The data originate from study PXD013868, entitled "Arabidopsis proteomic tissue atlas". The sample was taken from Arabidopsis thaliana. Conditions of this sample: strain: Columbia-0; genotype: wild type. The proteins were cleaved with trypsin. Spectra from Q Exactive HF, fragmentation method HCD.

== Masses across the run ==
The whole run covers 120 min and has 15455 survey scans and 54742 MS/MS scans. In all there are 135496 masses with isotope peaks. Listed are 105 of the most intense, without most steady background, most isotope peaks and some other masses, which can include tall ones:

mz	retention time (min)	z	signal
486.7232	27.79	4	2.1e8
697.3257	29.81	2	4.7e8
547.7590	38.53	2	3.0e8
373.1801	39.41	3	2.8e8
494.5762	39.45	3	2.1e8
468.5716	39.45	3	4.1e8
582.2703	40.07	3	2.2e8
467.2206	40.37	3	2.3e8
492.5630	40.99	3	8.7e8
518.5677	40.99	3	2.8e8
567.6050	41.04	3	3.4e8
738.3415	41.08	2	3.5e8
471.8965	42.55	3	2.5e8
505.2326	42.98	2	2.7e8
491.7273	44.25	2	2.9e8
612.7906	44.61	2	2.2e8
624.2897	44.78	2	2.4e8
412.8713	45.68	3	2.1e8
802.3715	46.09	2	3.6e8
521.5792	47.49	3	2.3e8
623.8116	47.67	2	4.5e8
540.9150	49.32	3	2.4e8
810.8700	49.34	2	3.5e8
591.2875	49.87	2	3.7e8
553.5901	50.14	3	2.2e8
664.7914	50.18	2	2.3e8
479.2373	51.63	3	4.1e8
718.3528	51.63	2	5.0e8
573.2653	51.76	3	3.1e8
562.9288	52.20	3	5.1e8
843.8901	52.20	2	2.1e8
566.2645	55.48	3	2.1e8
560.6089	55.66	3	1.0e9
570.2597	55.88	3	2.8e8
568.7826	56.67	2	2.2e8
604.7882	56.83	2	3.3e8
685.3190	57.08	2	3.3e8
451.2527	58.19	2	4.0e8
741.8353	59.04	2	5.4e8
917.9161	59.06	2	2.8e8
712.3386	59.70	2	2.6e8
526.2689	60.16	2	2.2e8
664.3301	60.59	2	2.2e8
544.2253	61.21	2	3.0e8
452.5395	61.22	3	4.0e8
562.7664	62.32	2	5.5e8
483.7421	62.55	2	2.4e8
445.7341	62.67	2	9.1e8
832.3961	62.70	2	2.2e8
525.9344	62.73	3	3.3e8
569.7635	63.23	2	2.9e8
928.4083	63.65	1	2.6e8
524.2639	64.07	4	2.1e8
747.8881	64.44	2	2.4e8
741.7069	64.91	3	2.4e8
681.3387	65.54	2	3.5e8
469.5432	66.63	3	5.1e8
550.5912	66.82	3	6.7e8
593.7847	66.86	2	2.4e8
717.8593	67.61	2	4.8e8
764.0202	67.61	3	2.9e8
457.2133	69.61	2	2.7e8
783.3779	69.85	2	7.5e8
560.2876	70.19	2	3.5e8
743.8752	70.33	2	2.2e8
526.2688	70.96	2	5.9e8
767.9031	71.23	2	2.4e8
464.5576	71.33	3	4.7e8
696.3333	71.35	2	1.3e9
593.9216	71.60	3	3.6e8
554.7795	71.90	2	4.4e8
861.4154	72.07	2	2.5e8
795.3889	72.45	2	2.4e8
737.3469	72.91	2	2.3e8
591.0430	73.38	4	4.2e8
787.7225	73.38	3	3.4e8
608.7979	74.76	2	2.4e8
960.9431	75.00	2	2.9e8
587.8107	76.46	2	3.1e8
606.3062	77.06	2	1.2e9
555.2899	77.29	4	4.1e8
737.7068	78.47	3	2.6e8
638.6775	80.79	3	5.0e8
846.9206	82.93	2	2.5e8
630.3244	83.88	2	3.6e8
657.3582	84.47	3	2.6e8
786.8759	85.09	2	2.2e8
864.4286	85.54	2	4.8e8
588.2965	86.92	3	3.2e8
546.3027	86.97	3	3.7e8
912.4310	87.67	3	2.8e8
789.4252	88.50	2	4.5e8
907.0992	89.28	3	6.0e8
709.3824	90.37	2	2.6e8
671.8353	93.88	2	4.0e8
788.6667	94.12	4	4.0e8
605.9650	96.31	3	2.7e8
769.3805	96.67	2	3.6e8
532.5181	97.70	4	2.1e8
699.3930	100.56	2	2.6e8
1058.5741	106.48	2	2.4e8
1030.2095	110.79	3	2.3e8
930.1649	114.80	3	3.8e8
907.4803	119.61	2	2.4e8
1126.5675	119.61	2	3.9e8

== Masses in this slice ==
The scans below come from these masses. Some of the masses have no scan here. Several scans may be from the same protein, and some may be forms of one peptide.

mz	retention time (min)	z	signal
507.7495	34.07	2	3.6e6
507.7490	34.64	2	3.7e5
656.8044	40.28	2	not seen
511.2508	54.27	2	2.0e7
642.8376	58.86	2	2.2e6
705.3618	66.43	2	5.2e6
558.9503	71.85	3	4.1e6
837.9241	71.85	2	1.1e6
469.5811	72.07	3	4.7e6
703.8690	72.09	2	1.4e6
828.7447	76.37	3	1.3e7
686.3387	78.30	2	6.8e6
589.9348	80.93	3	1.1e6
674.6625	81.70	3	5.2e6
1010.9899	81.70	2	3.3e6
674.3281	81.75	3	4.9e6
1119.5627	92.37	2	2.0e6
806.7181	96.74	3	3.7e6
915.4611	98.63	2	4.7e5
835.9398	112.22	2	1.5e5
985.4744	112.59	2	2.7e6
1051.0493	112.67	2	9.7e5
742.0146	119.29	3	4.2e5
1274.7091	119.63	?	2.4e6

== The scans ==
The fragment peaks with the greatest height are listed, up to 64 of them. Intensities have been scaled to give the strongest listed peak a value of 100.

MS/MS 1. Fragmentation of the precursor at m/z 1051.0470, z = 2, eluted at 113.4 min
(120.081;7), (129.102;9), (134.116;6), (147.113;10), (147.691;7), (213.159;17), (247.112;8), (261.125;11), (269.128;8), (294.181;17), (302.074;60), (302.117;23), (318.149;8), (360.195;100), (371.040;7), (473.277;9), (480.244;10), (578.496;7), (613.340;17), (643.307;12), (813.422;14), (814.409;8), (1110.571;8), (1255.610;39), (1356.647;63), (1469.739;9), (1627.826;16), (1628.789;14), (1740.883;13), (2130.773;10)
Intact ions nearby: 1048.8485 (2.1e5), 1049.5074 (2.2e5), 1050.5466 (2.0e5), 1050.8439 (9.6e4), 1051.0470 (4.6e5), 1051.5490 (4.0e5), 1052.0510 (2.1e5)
Top candidate: no peptide assigned

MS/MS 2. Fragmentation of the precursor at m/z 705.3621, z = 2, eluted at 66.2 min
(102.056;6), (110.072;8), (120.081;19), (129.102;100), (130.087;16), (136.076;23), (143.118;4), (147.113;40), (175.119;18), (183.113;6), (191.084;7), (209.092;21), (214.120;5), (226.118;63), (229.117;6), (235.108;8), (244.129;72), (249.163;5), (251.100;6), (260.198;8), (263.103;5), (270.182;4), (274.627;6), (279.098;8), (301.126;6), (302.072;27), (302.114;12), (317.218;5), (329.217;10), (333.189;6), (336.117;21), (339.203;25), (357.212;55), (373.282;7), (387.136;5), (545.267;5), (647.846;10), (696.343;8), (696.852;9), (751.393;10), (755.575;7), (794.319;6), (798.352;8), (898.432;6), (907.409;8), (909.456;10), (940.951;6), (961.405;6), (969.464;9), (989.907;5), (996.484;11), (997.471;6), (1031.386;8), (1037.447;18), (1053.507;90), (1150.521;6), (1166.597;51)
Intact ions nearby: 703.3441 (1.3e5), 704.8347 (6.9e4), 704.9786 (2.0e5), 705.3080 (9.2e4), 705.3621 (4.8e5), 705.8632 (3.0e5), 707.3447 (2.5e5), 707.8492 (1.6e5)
Top candidate: DKIGSYEEDLIK
Est. probability: 99%
Source protein: tRNA-uridine aminocarboxypropyltransferase (AT9943_LOCUS22198, A0A7G2FGA9)
Marked peaks: 102.056 -> Imm-E, 129.102 -> y1-H2O+, 130.087 -> y1-NH3+, 136.076 -> Imm-Y, 147.113 -> y1+, 226.118 -> b2-H2O+, 229.117 -> internal DL, 244.129 -> b2+, 260.198 -> y2+, 329.217 -> a3+, 339.203 -> b3-H2O+, 357.212 -> b3+, 373.282 -> y3+, 647.846 -> y11++, 696.852 -> precursor-NH3++, 909.456 -> y7+, 996.484 -> y8+, 1037.447 -> b9+, 1053.507 -> y9+, 1150.521 -> b10+, 1166.597 -> y10+

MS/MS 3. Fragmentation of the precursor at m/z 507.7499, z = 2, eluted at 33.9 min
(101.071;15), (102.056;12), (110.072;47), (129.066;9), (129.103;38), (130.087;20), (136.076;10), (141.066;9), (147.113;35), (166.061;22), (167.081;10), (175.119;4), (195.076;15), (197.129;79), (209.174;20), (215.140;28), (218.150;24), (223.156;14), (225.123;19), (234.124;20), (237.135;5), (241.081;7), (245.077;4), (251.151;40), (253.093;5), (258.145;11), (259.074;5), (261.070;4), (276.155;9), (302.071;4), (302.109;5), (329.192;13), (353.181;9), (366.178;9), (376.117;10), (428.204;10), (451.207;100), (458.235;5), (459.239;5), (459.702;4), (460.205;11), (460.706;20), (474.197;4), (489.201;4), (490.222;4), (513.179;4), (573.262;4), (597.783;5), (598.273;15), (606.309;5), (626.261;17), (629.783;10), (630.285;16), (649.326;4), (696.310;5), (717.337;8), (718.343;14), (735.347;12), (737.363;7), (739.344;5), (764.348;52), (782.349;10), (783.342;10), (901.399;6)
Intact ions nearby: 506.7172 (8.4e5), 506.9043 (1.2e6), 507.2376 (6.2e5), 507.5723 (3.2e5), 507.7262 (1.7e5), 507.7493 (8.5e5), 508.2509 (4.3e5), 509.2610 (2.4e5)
Top candidate: LHDEMLEK
Est. probability: 99%
Source protein: Pentatricopeptide repeat-containing protein At2g39230, mitochondrial (LOJ, O80958)
Marked peaks: 102.056 -> Imm-E, 110.072 -> Imm-H, 129.103 -> y1-H2O+, 130.087 -> y1-NH3+, 147.113 -> y1+, 223.156 -> a2+, 251.151 -> b2+, 258.145 -> y2-H2O+, 276.155 -> y2+, 366.178 -> b3+, 376.117 -> internal DEM, 451.207 -> y7++, 489.201 -> internal DEML, 513.179 -> internal HDEM, 626.261 -> b5+, 649.326 -> y5+, 739.344 -> b6+, 764.348 -> y6+

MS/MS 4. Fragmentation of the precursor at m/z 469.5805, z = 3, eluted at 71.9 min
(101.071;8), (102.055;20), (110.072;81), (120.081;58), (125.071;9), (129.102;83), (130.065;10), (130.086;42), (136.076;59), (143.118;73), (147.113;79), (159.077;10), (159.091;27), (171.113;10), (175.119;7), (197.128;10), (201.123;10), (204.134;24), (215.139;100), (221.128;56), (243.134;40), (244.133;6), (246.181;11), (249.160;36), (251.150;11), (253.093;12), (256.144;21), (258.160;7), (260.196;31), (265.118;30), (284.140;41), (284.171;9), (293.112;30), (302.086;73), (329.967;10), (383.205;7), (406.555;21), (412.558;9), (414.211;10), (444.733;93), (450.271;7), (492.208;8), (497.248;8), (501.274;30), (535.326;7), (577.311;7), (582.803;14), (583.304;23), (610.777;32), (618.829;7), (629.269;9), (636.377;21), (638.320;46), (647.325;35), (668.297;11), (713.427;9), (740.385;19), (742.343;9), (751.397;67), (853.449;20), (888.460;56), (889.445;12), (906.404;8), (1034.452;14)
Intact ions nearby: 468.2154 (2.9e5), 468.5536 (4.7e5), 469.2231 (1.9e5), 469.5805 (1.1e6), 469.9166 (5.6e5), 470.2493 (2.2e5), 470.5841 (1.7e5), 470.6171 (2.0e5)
Top candidate: LEYLHDTFQIK
Est. probability: 99%
Source protein: General transcription and DNA repair factor IIH helicase subunit XPD (XPD, Q8W4M7)
Marked peaks: 101.071 -> Imm-Q, 102.055 -> Imm-E, 110.072 -> Imm-H, 120.081 -> Imm-F, 129.102 -> y1-H2O+, 130.086 -> y1-NH3+, 136.076 -> Imm-Y, 147.113 -> y1+, 215.139 -> a2+, 243.134 -> b2+, 251.150 -> internal LH, 253.093 -> internal HD, 260.196 -> y2+, 265.118 -> internal EY-CO, 293.112 -> internal EY, 414.211 -> internal YLH, 444.733 -> y7++, 492.208 -> internal DTFQ, 501.274 -> y8++, 535.326 -> y4+, 582.803 -> y9++, 636.377 -> y5+, 638.320 -> b5-H2O+, 647.325 -> y10++, 751.397 -> y6+, 888.460 -> y7+

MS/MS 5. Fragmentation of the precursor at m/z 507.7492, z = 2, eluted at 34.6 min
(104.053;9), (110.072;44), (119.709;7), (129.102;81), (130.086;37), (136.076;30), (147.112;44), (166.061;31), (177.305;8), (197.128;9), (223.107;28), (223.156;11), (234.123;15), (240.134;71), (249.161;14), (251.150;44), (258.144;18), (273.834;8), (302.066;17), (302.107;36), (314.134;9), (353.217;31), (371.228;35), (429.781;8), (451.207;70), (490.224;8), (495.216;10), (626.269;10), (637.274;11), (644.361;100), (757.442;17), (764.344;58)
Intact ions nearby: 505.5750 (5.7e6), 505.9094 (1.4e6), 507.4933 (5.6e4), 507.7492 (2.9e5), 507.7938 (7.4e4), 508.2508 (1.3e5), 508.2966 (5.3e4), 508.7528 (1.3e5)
Same precursor as scan 3. The peaks in common include that scan's b2+, b5+, y1+, y6+ and y7++.
Top candidate: LHDEMLEK
Est. probability: 98%
Source protein: Pentatricopeptide repeat-containing protein At2g39230, mitochondrial (LOJ, O80958)
Marked peaks: 104.053 -> Imm-M, 110.072 -> Imm-H, 129.102 -> y1-H2O+, 130.086 -> y1-NH3+, 147.112 -> y1+, 223.156 -> a2+, 251.150 -> b2+, 258.144 -> y2-H2O+, 371.228 -> y3-H2O+, 451.207 -> y7++, 495.216 -> b4+, 626.269 -> b5+, 764.344 -> y6+

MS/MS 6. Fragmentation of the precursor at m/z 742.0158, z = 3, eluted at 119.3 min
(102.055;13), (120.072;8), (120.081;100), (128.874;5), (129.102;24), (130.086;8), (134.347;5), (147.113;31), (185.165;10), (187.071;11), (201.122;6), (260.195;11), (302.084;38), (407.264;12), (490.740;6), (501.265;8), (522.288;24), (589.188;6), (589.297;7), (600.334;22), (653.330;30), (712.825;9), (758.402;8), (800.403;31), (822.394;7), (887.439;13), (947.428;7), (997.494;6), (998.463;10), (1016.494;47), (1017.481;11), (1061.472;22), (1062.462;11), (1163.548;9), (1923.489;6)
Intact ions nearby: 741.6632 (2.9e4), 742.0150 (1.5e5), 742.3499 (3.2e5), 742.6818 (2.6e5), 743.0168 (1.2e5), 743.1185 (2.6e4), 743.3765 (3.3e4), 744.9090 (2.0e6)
Top candidate: KSLGDVTGEEFNM(+15.99)FMDFLK
Est. probability: 99%
Source protein: hypothetical protein (AT9943_LOCUS2421, A0A7G2DTN6)
Marked peaks: 102.055 -> Imm-E, 120.081 -> Imm-F, 129.102 -> y1-H2O+, 130.086 -> y1-NH3+, 147.113 -> y1+, 187.071 -> internal GE, 201.122 -> internal SL, 260.195 -> y2+, 407.264 -> y3+, 501.265 -> b5+, 522.288 -> y4+, 600.334 -> b6+, 653.330 -> y5+, 712.825 -> b13++, 758.402 -> b8+, 800.403 -> y6+, 887.439 -> b9+, 947.428 -> y7+, 998.463 -> b10-H2O+, 1016.494 -> b10+, 1061.472 -> y8+, 1163.548 -> b11+

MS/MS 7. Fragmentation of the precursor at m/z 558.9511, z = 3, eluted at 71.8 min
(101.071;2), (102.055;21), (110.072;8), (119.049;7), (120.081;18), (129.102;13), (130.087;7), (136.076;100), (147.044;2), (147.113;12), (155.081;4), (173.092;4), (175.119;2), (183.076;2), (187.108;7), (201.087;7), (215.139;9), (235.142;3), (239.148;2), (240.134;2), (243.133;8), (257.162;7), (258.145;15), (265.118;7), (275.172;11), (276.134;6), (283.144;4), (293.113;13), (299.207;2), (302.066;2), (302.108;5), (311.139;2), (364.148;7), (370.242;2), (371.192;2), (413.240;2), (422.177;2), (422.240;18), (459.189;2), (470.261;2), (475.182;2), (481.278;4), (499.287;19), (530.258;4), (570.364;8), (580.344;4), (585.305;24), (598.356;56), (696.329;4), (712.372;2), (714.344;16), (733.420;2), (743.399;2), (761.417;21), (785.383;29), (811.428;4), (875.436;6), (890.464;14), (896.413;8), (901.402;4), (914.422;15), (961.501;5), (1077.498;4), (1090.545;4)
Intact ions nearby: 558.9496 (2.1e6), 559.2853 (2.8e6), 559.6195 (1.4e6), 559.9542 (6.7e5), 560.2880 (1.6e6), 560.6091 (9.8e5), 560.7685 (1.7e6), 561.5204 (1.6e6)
Top candidate: KGLAEVYEAEYFQK
Est. probability: 99%
Source protein: M phase phosphoprotein 10 (MPP10, Q9FJY5)
Marked peaks: 101.071 -> Imm-Q, 102.055 -> Imm-E, 120.081 -> Imm-F, 129.102 -> y1-H2O+, 130.087 -> y1-NH3+, 136.076 -> Imm-Y, 147.113 -> y1+, 173.092 -> internal AE-CO, 183.076 -> internal AE-H2O, 201.087 -> internal AE, 257.162 -> y2-H2O+, 258.145 -> y2-NH3+, 265.118 -> internal YE-CO, 275.172 -> y2+, 276.134 -> internal FQ, 283.144 -> internal YF-CO, 293.113 -> internal YE, 299.207 -> b3+, 311.139 -> internal YF, 364.148 -> internal YEA, 370.242 -> b4+, 371.192 -> internal GLAE, 413.240 -> internal LAEV, 422.240 -> y3+, 481.278 -> b5-H2O+, 499.287 -> b5+, 570.364 -> a6+, 580.344 -> b6-H2O+, 585.305 -> y4+, 598.356 -> b6+, 696.329 -> y5-H2O+, 714.344 -> y5+, 733.420 -> a7+, 743.399 -> b7-H2O+, 761.417 -> b7+, 785.383 -> y6+, 890.464 -> b8+, 896.413 -> y7-H2O+, 914.422 -> y7+, 961.501 -> b9+, 1077.498 -> y8+, 1090.545 -> b10+

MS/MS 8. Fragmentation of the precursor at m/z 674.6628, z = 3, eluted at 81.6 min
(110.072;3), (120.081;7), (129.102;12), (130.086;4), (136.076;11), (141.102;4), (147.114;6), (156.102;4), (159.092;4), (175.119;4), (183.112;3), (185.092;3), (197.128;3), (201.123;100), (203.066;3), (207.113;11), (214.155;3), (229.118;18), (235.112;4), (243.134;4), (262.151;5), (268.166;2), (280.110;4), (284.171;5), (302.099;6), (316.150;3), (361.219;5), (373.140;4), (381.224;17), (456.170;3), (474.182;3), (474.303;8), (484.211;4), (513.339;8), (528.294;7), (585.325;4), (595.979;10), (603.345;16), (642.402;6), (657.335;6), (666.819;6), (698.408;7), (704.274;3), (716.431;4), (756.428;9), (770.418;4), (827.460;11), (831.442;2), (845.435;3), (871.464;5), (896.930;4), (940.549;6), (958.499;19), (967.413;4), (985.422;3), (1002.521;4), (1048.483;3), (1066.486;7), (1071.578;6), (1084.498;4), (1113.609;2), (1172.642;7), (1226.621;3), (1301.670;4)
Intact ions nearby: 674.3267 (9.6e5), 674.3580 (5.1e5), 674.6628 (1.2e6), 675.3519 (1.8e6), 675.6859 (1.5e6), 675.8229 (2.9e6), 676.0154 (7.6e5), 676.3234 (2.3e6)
Top candidate: DISDSTTETISTLEFPHK isolated at M+1
Est. probability: 99%
Source protein: Pentatricopeptide repeat-containing protein At2g39230, mitochondrial (LOJ, O80958)
Marked peaks: 110.072 -> Imm-H, 120.081 -> Imm-F, 129.102 -> y1-H2O+, 130.086 -> y1-NH3+, 147.114 -> y1+, 201.123 -> a2+, 203.066 -> internal SD, 229.118 -> b2+, 243.134 -> internal LE, 284.171 -> y2+, 316.150 -> b3+, 381.224 -> y3+, 528.294 -> y4+, 657.335 -> y5+, 770.418 -> y6+, 871.464 -> y7+, 896.930 -> y16++, 958.499 -> y8+, 1071.578 -> y9+, 1172.642 -> y10+, 1301.670 -> y11+

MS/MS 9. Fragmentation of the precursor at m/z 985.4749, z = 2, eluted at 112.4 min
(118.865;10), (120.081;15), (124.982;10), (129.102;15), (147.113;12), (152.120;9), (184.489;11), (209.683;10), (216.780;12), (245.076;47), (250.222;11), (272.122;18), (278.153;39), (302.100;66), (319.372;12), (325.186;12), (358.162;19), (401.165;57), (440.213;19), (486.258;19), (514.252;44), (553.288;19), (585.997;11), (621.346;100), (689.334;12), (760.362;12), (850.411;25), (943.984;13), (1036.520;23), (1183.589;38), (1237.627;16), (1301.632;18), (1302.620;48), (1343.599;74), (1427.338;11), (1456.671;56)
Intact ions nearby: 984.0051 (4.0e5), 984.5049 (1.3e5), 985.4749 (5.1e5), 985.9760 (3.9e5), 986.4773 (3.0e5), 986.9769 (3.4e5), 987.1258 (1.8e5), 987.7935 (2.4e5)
Top candidate: GVDEIIC(+57.02)FSVNDPFVMK
Est. probability: 99%
Source protein: Peroxiredoxin-2B (PRXIIB, Q9XEX2)
Marked peaks: 120.081 -> Imm-F, 129.102 -> a2+, 147.113 -> y1+, 245.076 -> internal DE, 272.122 -> b3+, 278.153 -> y2+, 358.162 -> internal DEI, 401.165 -> b4+, 486.258 -> a5+, 514.252 -> b5+, 621.346 -> y5+, 850.411 -> y7+, 1036.520 -> y9+, 1183.589 -> y10+, 1343.599 -> y11+, 1456.671 -> y12+

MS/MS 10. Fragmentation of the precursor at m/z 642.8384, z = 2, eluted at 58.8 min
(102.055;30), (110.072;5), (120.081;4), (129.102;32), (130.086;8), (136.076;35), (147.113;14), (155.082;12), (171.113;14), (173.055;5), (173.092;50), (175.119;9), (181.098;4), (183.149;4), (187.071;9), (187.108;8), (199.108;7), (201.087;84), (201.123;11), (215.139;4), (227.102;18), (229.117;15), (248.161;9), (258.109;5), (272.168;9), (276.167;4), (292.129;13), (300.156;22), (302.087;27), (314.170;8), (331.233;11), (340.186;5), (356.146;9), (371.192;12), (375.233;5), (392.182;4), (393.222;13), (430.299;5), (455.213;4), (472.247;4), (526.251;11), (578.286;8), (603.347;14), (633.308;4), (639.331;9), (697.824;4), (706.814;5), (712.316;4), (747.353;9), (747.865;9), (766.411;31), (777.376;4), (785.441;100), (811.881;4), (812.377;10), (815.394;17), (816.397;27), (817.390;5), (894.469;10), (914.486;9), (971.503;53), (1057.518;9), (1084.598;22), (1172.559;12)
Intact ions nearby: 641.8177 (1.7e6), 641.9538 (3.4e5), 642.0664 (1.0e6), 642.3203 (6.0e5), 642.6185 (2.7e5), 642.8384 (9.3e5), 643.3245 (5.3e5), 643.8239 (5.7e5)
Top candidate: AELGEPEEVAIK
Est. probability: 99%
Source protein: Serine/threonine-protein kinase PRP4 homolog (PRP4KB, A0A1P8ASP4)
Marked peaks: 102.055 -> Imm-E, 129.102 -> y1-H2O+, 130.086 -> y1-NH3+, 147.113 -> y1+, 171.113 -> internal LG, 173.092 -> a2+, 187.071 -> internal GE, 199.108 -> internal EP-CO, 201.087 -> b2+, 227.102 -> internal EP, 300.156 -> internal ELG, 314.170 -> b3+, 331.233 -> y3+, 356.146 -> internal EPE, 371.192 -> b4+, 393.222 -> y7++, 430.299 -> y4+, 455.213 -> internal PEEV, 526.251 -> internal PEEVA, 639.331 -> internal PEEVAI, 785.441 -> y7+, 914.486 -> y8+, 971.503 -> y9+, 1084.598 -> y10+
Another precursor seems to contribute: IDYQYEVVTR (2+, m/z 643.33): 175.119 -> y1+, 229.117 -> b2+, 276.167 -> y2+, 375.233 -> y3+, 392.182 -> b3+, 603.347 -> y5+, 766.411 -> y6+, 894.469 -> y7+, 1172.559 -> y9+

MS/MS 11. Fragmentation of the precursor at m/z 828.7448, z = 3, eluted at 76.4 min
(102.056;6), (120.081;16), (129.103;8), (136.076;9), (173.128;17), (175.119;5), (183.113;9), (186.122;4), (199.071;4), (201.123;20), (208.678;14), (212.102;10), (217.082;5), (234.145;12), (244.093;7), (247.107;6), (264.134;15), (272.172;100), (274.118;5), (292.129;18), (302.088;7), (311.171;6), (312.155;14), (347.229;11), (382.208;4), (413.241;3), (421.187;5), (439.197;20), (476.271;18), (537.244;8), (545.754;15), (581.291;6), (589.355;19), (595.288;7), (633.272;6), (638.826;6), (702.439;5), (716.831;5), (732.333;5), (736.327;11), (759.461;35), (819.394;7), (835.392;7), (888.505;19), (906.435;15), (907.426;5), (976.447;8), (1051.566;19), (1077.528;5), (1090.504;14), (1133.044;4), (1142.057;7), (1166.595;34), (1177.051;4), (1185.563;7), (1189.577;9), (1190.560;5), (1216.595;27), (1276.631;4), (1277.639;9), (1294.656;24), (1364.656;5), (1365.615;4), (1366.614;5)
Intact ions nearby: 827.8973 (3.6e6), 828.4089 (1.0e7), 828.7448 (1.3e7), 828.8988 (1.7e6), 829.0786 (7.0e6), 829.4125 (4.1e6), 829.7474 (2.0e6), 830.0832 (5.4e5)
Top candidate: LSESTDKSQNVQDYEGIIELSK isolated at M+1
Est. probability: 99%
Source protein: hypothetical protein (AT9943_LOCUS2421, A0A7G2DTN6)
Marked peaks: 102.056 -> Imm-E, 129.103 -> y1-H2O+, 136.076 -> Imm-Y, 173.128 -> a2+, 183.113 -> b2-H2O+, 199.071 -> internal SE-H2O, 201.123 -> b2+, 217.082 -> internal SE, 234.145 -> y2+, 244.093 -> internal QD, 312.155 -> b3-H2O+, 347.229 -> y3+, 413.241 -> internal EGII, 476.271 -> y4+, 537.244 -> b10-NH3++, 545.754 -> b10++, 589.355 -> y5+, 595.288 -> b11++, 633.272 -> b6+, 638.826 -> y11-H2O++, 702.439 -> y6+, 716.831 -> b13++, 759.461 -> y7+, 888.505 -> y8+, 1051.566 -> y9+, 1077.528 -> y19++, 1090.504 -> b10+, 1133.044 -> y20-H2O++, 1142.057 -> y20++, 1166.595 -> y10+, 1177.051 -> y21-NH3++, 1185.563 -> y21++, 1189.577 -> b11+, 1276.631 -> y11-H2O+, 1277.639 -> y11-H2O+ iso1, 1294.656 -> y11+

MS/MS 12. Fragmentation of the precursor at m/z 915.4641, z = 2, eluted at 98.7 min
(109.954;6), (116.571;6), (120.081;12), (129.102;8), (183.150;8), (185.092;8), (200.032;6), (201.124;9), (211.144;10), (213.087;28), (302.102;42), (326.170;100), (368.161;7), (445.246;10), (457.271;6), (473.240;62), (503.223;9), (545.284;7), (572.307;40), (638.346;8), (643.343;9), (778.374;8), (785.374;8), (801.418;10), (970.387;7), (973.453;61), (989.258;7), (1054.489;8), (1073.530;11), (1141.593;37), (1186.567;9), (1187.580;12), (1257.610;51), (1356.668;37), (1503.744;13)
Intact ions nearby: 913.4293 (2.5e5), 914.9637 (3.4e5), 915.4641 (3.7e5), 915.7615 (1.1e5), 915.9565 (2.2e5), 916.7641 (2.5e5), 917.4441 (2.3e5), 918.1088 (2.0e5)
Top candidate: DPLFVANVGDYYSGLAK isolated at M+1
Est. probability: 99%
Source protein: hypothetical protein (AT9943_LOCUS22881, A0A7G2FIB1)
Marked peaks: 120.081 -> Imm-F, 129.102 -> y1-H2O+, 183.150 -> internal PL-CO, 185.092 -> a2+, 201.124 -> y2-NH3+, 211.144 -> internal PL, 213.087 -> b2+, 326.170 -> b3+, 445.246 -> a4+, 457.271 -> y5-H2O+, 473.240 -> b4+, 572.307 -> b5+, 638.346 -> y6+, 643.343 -> b6+, 801.418 -> y7+, 973.453 -> y9+, 1186.567 -> y11+, 1187.580 -> y11+ iso1, 1257.610 -> y12+, 1356.668 -> y13+, 1503.744 -> y14+

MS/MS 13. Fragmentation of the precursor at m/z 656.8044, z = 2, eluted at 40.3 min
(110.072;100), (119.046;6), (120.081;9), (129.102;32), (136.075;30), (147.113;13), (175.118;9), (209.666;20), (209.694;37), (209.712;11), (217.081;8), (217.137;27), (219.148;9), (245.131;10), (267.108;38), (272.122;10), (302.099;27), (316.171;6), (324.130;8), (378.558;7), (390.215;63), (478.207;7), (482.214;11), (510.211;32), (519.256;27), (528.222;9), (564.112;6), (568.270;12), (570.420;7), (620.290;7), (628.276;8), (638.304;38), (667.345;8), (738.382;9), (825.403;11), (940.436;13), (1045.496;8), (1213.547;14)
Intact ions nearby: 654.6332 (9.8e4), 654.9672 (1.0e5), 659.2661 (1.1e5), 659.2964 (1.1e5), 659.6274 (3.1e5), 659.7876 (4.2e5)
Top candidate: VGDTDSAVETYR
Est. probability: 99%
Source protein: Pentatricopeptide repeat-containing protein At2g39230, mitochondrial (LOJ, O80958)
Marked peaks: 129.102 -> a2+, 136.075 -> Imm-Y, 175.118 -> y1+, 272.122 -> b3+, 568.270 -> y4+, 667.345 -> y5+, 738.382 -> y6+, 825.403 -> y7+, 940.436 -> y8+, 1213.547 -> y11+

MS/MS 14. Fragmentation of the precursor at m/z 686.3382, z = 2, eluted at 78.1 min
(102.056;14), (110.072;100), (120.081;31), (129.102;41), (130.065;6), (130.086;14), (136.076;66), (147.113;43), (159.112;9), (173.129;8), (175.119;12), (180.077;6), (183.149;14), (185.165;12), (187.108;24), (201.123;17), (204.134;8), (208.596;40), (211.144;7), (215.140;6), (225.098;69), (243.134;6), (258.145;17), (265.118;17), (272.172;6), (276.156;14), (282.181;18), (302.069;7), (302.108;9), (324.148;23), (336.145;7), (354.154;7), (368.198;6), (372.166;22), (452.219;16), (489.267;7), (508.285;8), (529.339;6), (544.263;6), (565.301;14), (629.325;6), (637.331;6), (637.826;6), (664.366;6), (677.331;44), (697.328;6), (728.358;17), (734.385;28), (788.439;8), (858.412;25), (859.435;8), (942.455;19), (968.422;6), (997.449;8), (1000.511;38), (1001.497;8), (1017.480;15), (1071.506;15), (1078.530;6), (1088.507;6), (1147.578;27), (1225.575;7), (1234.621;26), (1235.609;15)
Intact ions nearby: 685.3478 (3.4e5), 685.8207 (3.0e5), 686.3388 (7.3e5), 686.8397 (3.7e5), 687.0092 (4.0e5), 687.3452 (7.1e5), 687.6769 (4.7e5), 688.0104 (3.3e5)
Top candidate: HSFPDLWNVEK
Est. probability: 99%
Source protein: Protoporphyrinogen oxidase 2, chloroplastic/mitochondrial (PPOX2, Q8S9J1)
Marked peaks: 102.056 -> Imm-E, 110.072 -> Imm-H, 120.081 -> Imm-F, 129.102 -> y1-H2O+, 130.086 -> y1-NH3+, 147.113 -> y1+, 225.098 -> b2+, 258.145 -> y2-H2O+, 276.156 -> y2+, 354.154 -> b3-H2O+, 372.166 -> b3+, 489.267 -> y4+, 677.331 -> precursor-H2O++, 697.328 -> b6+, 788.439 -> y6+, 997.449 -> b8+, 1000.511 -> y8+, 1147.578 -> y9+, 1225.575 -> b10+, 1234.621 -> y10+

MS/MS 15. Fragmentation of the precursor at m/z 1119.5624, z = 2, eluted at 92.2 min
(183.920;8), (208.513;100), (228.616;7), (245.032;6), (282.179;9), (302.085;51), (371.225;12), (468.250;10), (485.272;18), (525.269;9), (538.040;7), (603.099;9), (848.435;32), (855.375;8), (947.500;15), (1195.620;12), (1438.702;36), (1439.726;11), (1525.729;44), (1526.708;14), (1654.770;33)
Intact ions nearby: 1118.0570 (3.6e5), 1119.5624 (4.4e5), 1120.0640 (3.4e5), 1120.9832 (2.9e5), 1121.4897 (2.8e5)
Top candidate: VTVANVESGGEFTVSSADDILK
Est. probability: 90%
Source protein: Peroxiredoxin-2B (PRXIIB, Q9XEX2)
Marked peaks: 282.179 -> b3-H2O+, 371.225 -> b4+, 468.250 -> b5-NH3+, 485.272 -> b5+, 848.435 -> y8+, 947.500 -> y9+, 1195.620 -> y11+, 1438.702 -> y14+, 1525.729 -> y15+, 1654.770 -> y16+

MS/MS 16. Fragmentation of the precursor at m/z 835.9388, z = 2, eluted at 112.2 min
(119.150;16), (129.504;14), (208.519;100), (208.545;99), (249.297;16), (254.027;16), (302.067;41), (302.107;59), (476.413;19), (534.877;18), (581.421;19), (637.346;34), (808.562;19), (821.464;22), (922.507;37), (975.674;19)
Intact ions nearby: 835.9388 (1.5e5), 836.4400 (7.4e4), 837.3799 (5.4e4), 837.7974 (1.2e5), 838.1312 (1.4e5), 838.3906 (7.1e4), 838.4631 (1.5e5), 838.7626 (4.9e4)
Top candidate: FISC(+57.02)LQTALPFFAR
Est. probability: 60%
Source protein: hypothetical protein (AT9943_LOCUS2421, A0A7G2DTN6), if the peptide is right
Marked peaks: 637.346 -> y5+, 821.464 -> y7+, 922.507 -> y8+

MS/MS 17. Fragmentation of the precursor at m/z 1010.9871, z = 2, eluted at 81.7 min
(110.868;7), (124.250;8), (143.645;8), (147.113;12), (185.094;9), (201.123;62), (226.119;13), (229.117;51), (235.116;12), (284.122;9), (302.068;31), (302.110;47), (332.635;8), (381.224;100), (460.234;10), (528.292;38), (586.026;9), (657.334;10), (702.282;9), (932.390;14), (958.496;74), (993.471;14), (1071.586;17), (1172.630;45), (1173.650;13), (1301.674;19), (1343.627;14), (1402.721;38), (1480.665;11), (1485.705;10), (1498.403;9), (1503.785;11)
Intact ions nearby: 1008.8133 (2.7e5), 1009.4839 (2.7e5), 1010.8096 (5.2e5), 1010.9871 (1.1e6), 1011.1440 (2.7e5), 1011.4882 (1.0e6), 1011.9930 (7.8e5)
Top candidate: DISDSTTETISTLEFPHK
Est. probability: 99%
Source protein: Pentatricopeptide repeat-containing protein At2g39230, mitochondrial (LOJ, O80958)
Marked peaks: 147.113 -> y1+, 201.123 -> a2+, 229.117 -> b2+, 381.224 -> y3+, 528.292 -> y4+, 657.334 -> y5+, 932.390 -> b9-H2O+, 958.496 -> y8+, 1071.586 -> y9+, 1172.630 -> y10+, 1301.674 -> y11+, 1402.721 -> y12+

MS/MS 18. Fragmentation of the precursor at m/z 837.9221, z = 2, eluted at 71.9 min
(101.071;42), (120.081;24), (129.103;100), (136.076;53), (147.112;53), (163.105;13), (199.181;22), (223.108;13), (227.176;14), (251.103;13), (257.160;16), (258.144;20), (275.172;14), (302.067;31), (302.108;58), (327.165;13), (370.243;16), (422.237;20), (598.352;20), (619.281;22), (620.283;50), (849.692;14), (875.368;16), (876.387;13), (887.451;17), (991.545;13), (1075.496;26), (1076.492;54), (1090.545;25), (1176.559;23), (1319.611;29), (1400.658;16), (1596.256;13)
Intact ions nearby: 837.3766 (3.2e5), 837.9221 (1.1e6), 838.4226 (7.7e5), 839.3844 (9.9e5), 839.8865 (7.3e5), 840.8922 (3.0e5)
The same neutral mass as scan 7, in a different charge state and at about the same time. The peaks in common include scan 7's b4+, b6+, b10+, y1+, y2+ and y3+.
Top candidate: KGLAEVYEAEYFQK
Est. probability: 99%
Source protein: M phase phosphoprotein 10 (MPP10, Q9FJY5)
Marked peaks: 101.071 -> Imm-Q, 120.081 -> Imm-F, 129.103 -> y1-H2O+, 136.076 -> Imm-Y, 147.112 -> y1+, 257.160 -> y2-H2O+, 258.144 -> y2-NH3+, 275.172 -> y2+, 370.243 -> b4+, 422.237 -> y3+, 598.352 -> b6+, 1090.545 -> b10+, 1176.559 -> y9+, 1400.658 -> b12+

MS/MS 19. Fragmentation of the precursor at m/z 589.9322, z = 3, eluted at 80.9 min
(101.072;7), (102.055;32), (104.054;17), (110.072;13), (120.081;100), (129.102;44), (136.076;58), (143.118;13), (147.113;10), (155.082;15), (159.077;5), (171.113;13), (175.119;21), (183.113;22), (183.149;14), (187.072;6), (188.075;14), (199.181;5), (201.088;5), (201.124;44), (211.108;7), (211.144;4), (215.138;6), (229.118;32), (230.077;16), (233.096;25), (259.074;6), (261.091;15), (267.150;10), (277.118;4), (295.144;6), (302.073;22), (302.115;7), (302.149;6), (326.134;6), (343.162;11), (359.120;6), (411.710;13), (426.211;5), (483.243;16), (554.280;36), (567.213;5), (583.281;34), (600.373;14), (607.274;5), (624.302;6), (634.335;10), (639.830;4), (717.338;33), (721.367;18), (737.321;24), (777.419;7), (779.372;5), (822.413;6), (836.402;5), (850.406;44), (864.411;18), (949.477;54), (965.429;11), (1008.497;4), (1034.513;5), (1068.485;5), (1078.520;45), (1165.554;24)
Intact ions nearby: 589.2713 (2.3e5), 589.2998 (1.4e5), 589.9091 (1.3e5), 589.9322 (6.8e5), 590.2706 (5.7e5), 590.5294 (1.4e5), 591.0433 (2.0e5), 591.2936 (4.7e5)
Top candidate: MENDLPGFFYAGNHR
Est. probability: 99%
Source protein: Protoporphyrinogen oxidase 2, chloroplastic/mitochondrial (PPOX2, Q8S9J1)
Marked peaks: 102.055 -> Imm-E, 104.054 -> Imm-M, 110.072 -> Imm-H, 120.081 -> Imm-F, 136.076 -> Imm-Y, 175.119 -> y1+, 233.096 -> a2+, 261.091 -> b2+, 302.149 -> internal PGF, 343.162 -> internal NDL, 359.120 -> internal END, 483.243 -> y4+, 554.280 -> y5+, 583.281 -> y10++, 639.830 -> y11++, 717.338 -> y6+, 864.411 -> y7+, 1165.554 -> y10+

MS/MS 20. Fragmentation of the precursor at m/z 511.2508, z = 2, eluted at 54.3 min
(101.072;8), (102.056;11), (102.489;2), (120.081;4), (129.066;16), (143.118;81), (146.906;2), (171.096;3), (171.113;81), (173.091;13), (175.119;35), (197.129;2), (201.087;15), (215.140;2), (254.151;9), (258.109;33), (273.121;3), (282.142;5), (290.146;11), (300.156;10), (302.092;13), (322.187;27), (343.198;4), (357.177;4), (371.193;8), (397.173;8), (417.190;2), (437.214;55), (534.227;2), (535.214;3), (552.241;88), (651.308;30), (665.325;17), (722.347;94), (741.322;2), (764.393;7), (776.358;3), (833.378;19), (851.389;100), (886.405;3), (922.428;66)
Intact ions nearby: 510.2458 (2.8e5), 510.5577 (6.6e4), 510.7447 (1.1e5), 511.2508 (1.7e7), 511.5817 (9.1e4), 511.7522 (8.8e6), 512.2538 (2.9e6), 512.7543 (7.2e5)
Top candidate: VAEGIDFDR
Est. probability: 99%
Source protein: General transcription and DNA repair factor IIH helicase subunit XPD (XPD, Q8W4M7)
Marked peaks: 102.056 -> Imm-E, 120.081 -> Imm-F, 143.118 -> a2+, 171.113 -> b2+, 173.091 -> internal AE-CO, 175.119 -> y1+, 201.087 -> internal AE, 258.109 -> internal AEG, 273.121 -> y2-NH3+, 282.142 -> b3-H2O+, 290.146 -> y2+, 300.156 -> b3+, 357.177 -> b4+, 371.193 -> internal AEGI, 417.190 -> y7-H2O++, 437.214 -> y3+, 534.227 -> y4-H2O+, 535.214 -> y4-NH3+, 552.241 -> y4+, 665.325 -> y5+, 722.347 -> y6+, 833.378 -> y7-H2O+, 851.389 -> y7+, 922.428 -> y8+

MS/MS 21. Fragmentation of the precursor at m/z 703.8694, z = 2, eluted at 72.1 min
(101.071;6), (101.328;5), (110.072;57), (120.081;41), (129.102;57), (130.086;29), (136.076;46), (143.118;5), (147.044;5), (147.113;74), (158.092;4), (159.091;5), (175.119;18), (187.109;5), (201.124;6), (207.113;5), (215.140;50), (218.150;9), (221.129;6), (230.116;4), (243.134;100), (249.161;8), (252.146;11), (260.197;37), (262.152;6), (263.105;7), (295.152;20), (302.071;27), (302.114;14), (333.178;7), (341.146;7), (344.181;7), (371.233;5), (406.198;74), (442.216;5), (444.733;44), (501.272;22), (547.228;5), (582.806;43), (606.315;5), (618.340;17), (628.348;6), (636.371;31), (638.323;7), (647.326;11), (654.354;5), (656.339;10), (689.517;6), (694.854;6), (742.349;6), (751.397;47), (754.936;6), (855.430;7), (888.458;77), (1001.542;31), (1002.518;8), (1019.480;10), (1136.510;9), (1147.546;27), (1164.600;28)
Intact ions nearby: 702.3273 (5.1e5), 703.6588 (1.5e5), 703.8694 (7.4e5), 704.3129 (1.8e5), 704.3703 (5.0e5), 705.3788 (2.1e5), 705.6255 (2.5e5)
The same neutral mass as scan 4, in a different charge state and at about the same time. Recurring here: scan 4's y2+, y5+, y6+, y7+, y7++, y8++, y9++ and y10++.
Top candidate: LEYLHDTFQIK
Est. probability: 99%
Source protein: General transcription and DNA repair factor IIH helicase subunit XPD (XPD, Q8W4M7)
Marked peaks: 101.071 -> Imm-Q, 110.072 -> Imm-H, 120.081 -> Imm-F, 129.102 -> y1-H2O+, 130.086 -> y1-NH3+, 136.076 -> Imm-Y, 147.113 -> y1+, 215.140 -> a2+, 243.134 -> b2+, 260.197 -> y2+, 371.233 -> y3-NH3+, 406.198 -> b3+, 444.733 -> y7++, 501.272 -> y8++, 582.806 -> y9++, 628.348 -> a5+, 636.371 -> y5+, 638.323 -> b5-H2O+, 647.326 -> y10++, 656.339 -> b5+, 751.397 -> y6+, 888.458 -> y7+, 1001.542 -> y8+, 1019.480 -> b8+, 1147.546 -> b9+, 1164.600 -> y9+

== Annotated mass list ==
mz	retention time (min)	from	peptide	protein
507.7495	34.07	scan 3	LHDEMLEK	LOJ
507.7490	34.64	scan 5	LHDEMLEK	LOJ
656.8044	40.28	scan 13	VGDTDSAVETYR	LOJ
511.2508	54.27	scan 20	VAEGIDFDR	XPD
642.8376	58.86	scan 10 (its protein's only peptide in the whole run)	AELGEPEEVAIK	PRP4KB (rests on one peptide)
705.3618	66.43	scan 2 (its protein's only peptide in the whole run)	DKIGSYEEDLIK	tRNA-uridine aminocarboxypropyltransferase (A0A7G2FGA9) (rests on one peptide)
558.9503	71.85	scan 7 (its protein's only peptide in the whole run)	KGLAEVYEAEYFQK	MPP10 (rests on one peptide)
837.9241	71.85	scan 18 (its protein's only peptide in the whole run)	KGLAEVYEAEYFQK	MPP10 (rests on one peptide)
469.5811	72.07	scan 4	LEYLHDTFQIK	XPD
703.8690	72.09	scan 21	LEYLHDTFQIK	XPD
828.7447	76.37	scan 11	LSESTDKSQNVQDYEGIIELSK isolated at M+1	hypothetical protein (A0A7G2DTN6)
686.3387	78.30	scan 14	HSFPDLWNVEK	PPOX2
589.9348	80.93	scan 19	MENDLPGFFYAGNHR	PPOX2
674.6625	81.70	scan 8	DISDSTTETISTLEFPHK isolated at M+1	LOJ
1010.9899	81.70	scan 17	DISDSTTETISTLEFPHK	LOJ
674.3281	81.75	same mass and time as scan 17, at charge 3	DISDSTTETISTLEFPHK	LOJ
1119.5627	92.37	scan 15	VTVANVESGGEFTVSSADDILK	PRXIIB
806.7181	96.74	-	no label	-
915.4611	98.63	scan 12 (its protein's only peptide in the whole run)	DPLFVANVGDYYSGLAK isolated at M+1	hypothetical protein (A0A7G2FIB1) (rests on one peptide)
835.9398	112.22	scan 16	FISC(+57.02)LQTALPFFAR (uncertain)	hypothetical protein (A0A7G2DTN6), if the peptide is right
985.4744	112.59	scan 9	GVDEIIC(+57.02)FSVNDPFVMK	PRXIIB
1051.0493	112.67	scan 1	no label	-
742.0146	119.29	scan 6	KSLGDVTGEEFNM(+15.99)FMDFLK	hypothetical protein (A0A7G2DTN6)
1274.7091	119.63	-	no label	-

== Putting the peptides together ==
- Scans 3, 5, 8, 13 and 17: 3 peptides of Pentatricopeptide repeat-containing protein At2g39230, mitochondrial (LOJ, O80958). These scans cover residues 41-58, 603-614 and 822-829 of its 867 residues.
- Scans 4, 20 and 21: 2 peptides of General transcription and DNA repair factor IIH helicase subunit XPD (XPD, Q8W4M7). These scans cover residues 604-612 and 637-647 of its 758 residues.
- Scans 6 and 11: 2 peptides of hypothetical protein (AT9943_LOCUS2421, A0A7G2DTN6). These scans cover residues 22-43 and 195-213 of its 576 residues. Scan 16 may belong here too.
- Scans 9 and 15: 2 peptides of Peroxiredoxin-2B (PRXIIB, Q9XEX2). These scans cover residues 70-86 and 139-160 of its 162 residues.
- Scans 14 and 19: 2 peptides of Protoporphyrinogen oxidase 2, chloroplastic/mitochondrial (PPOX2, Q8S9J1). These scans cover residues 192-202 and 458-472 of its 508 residues.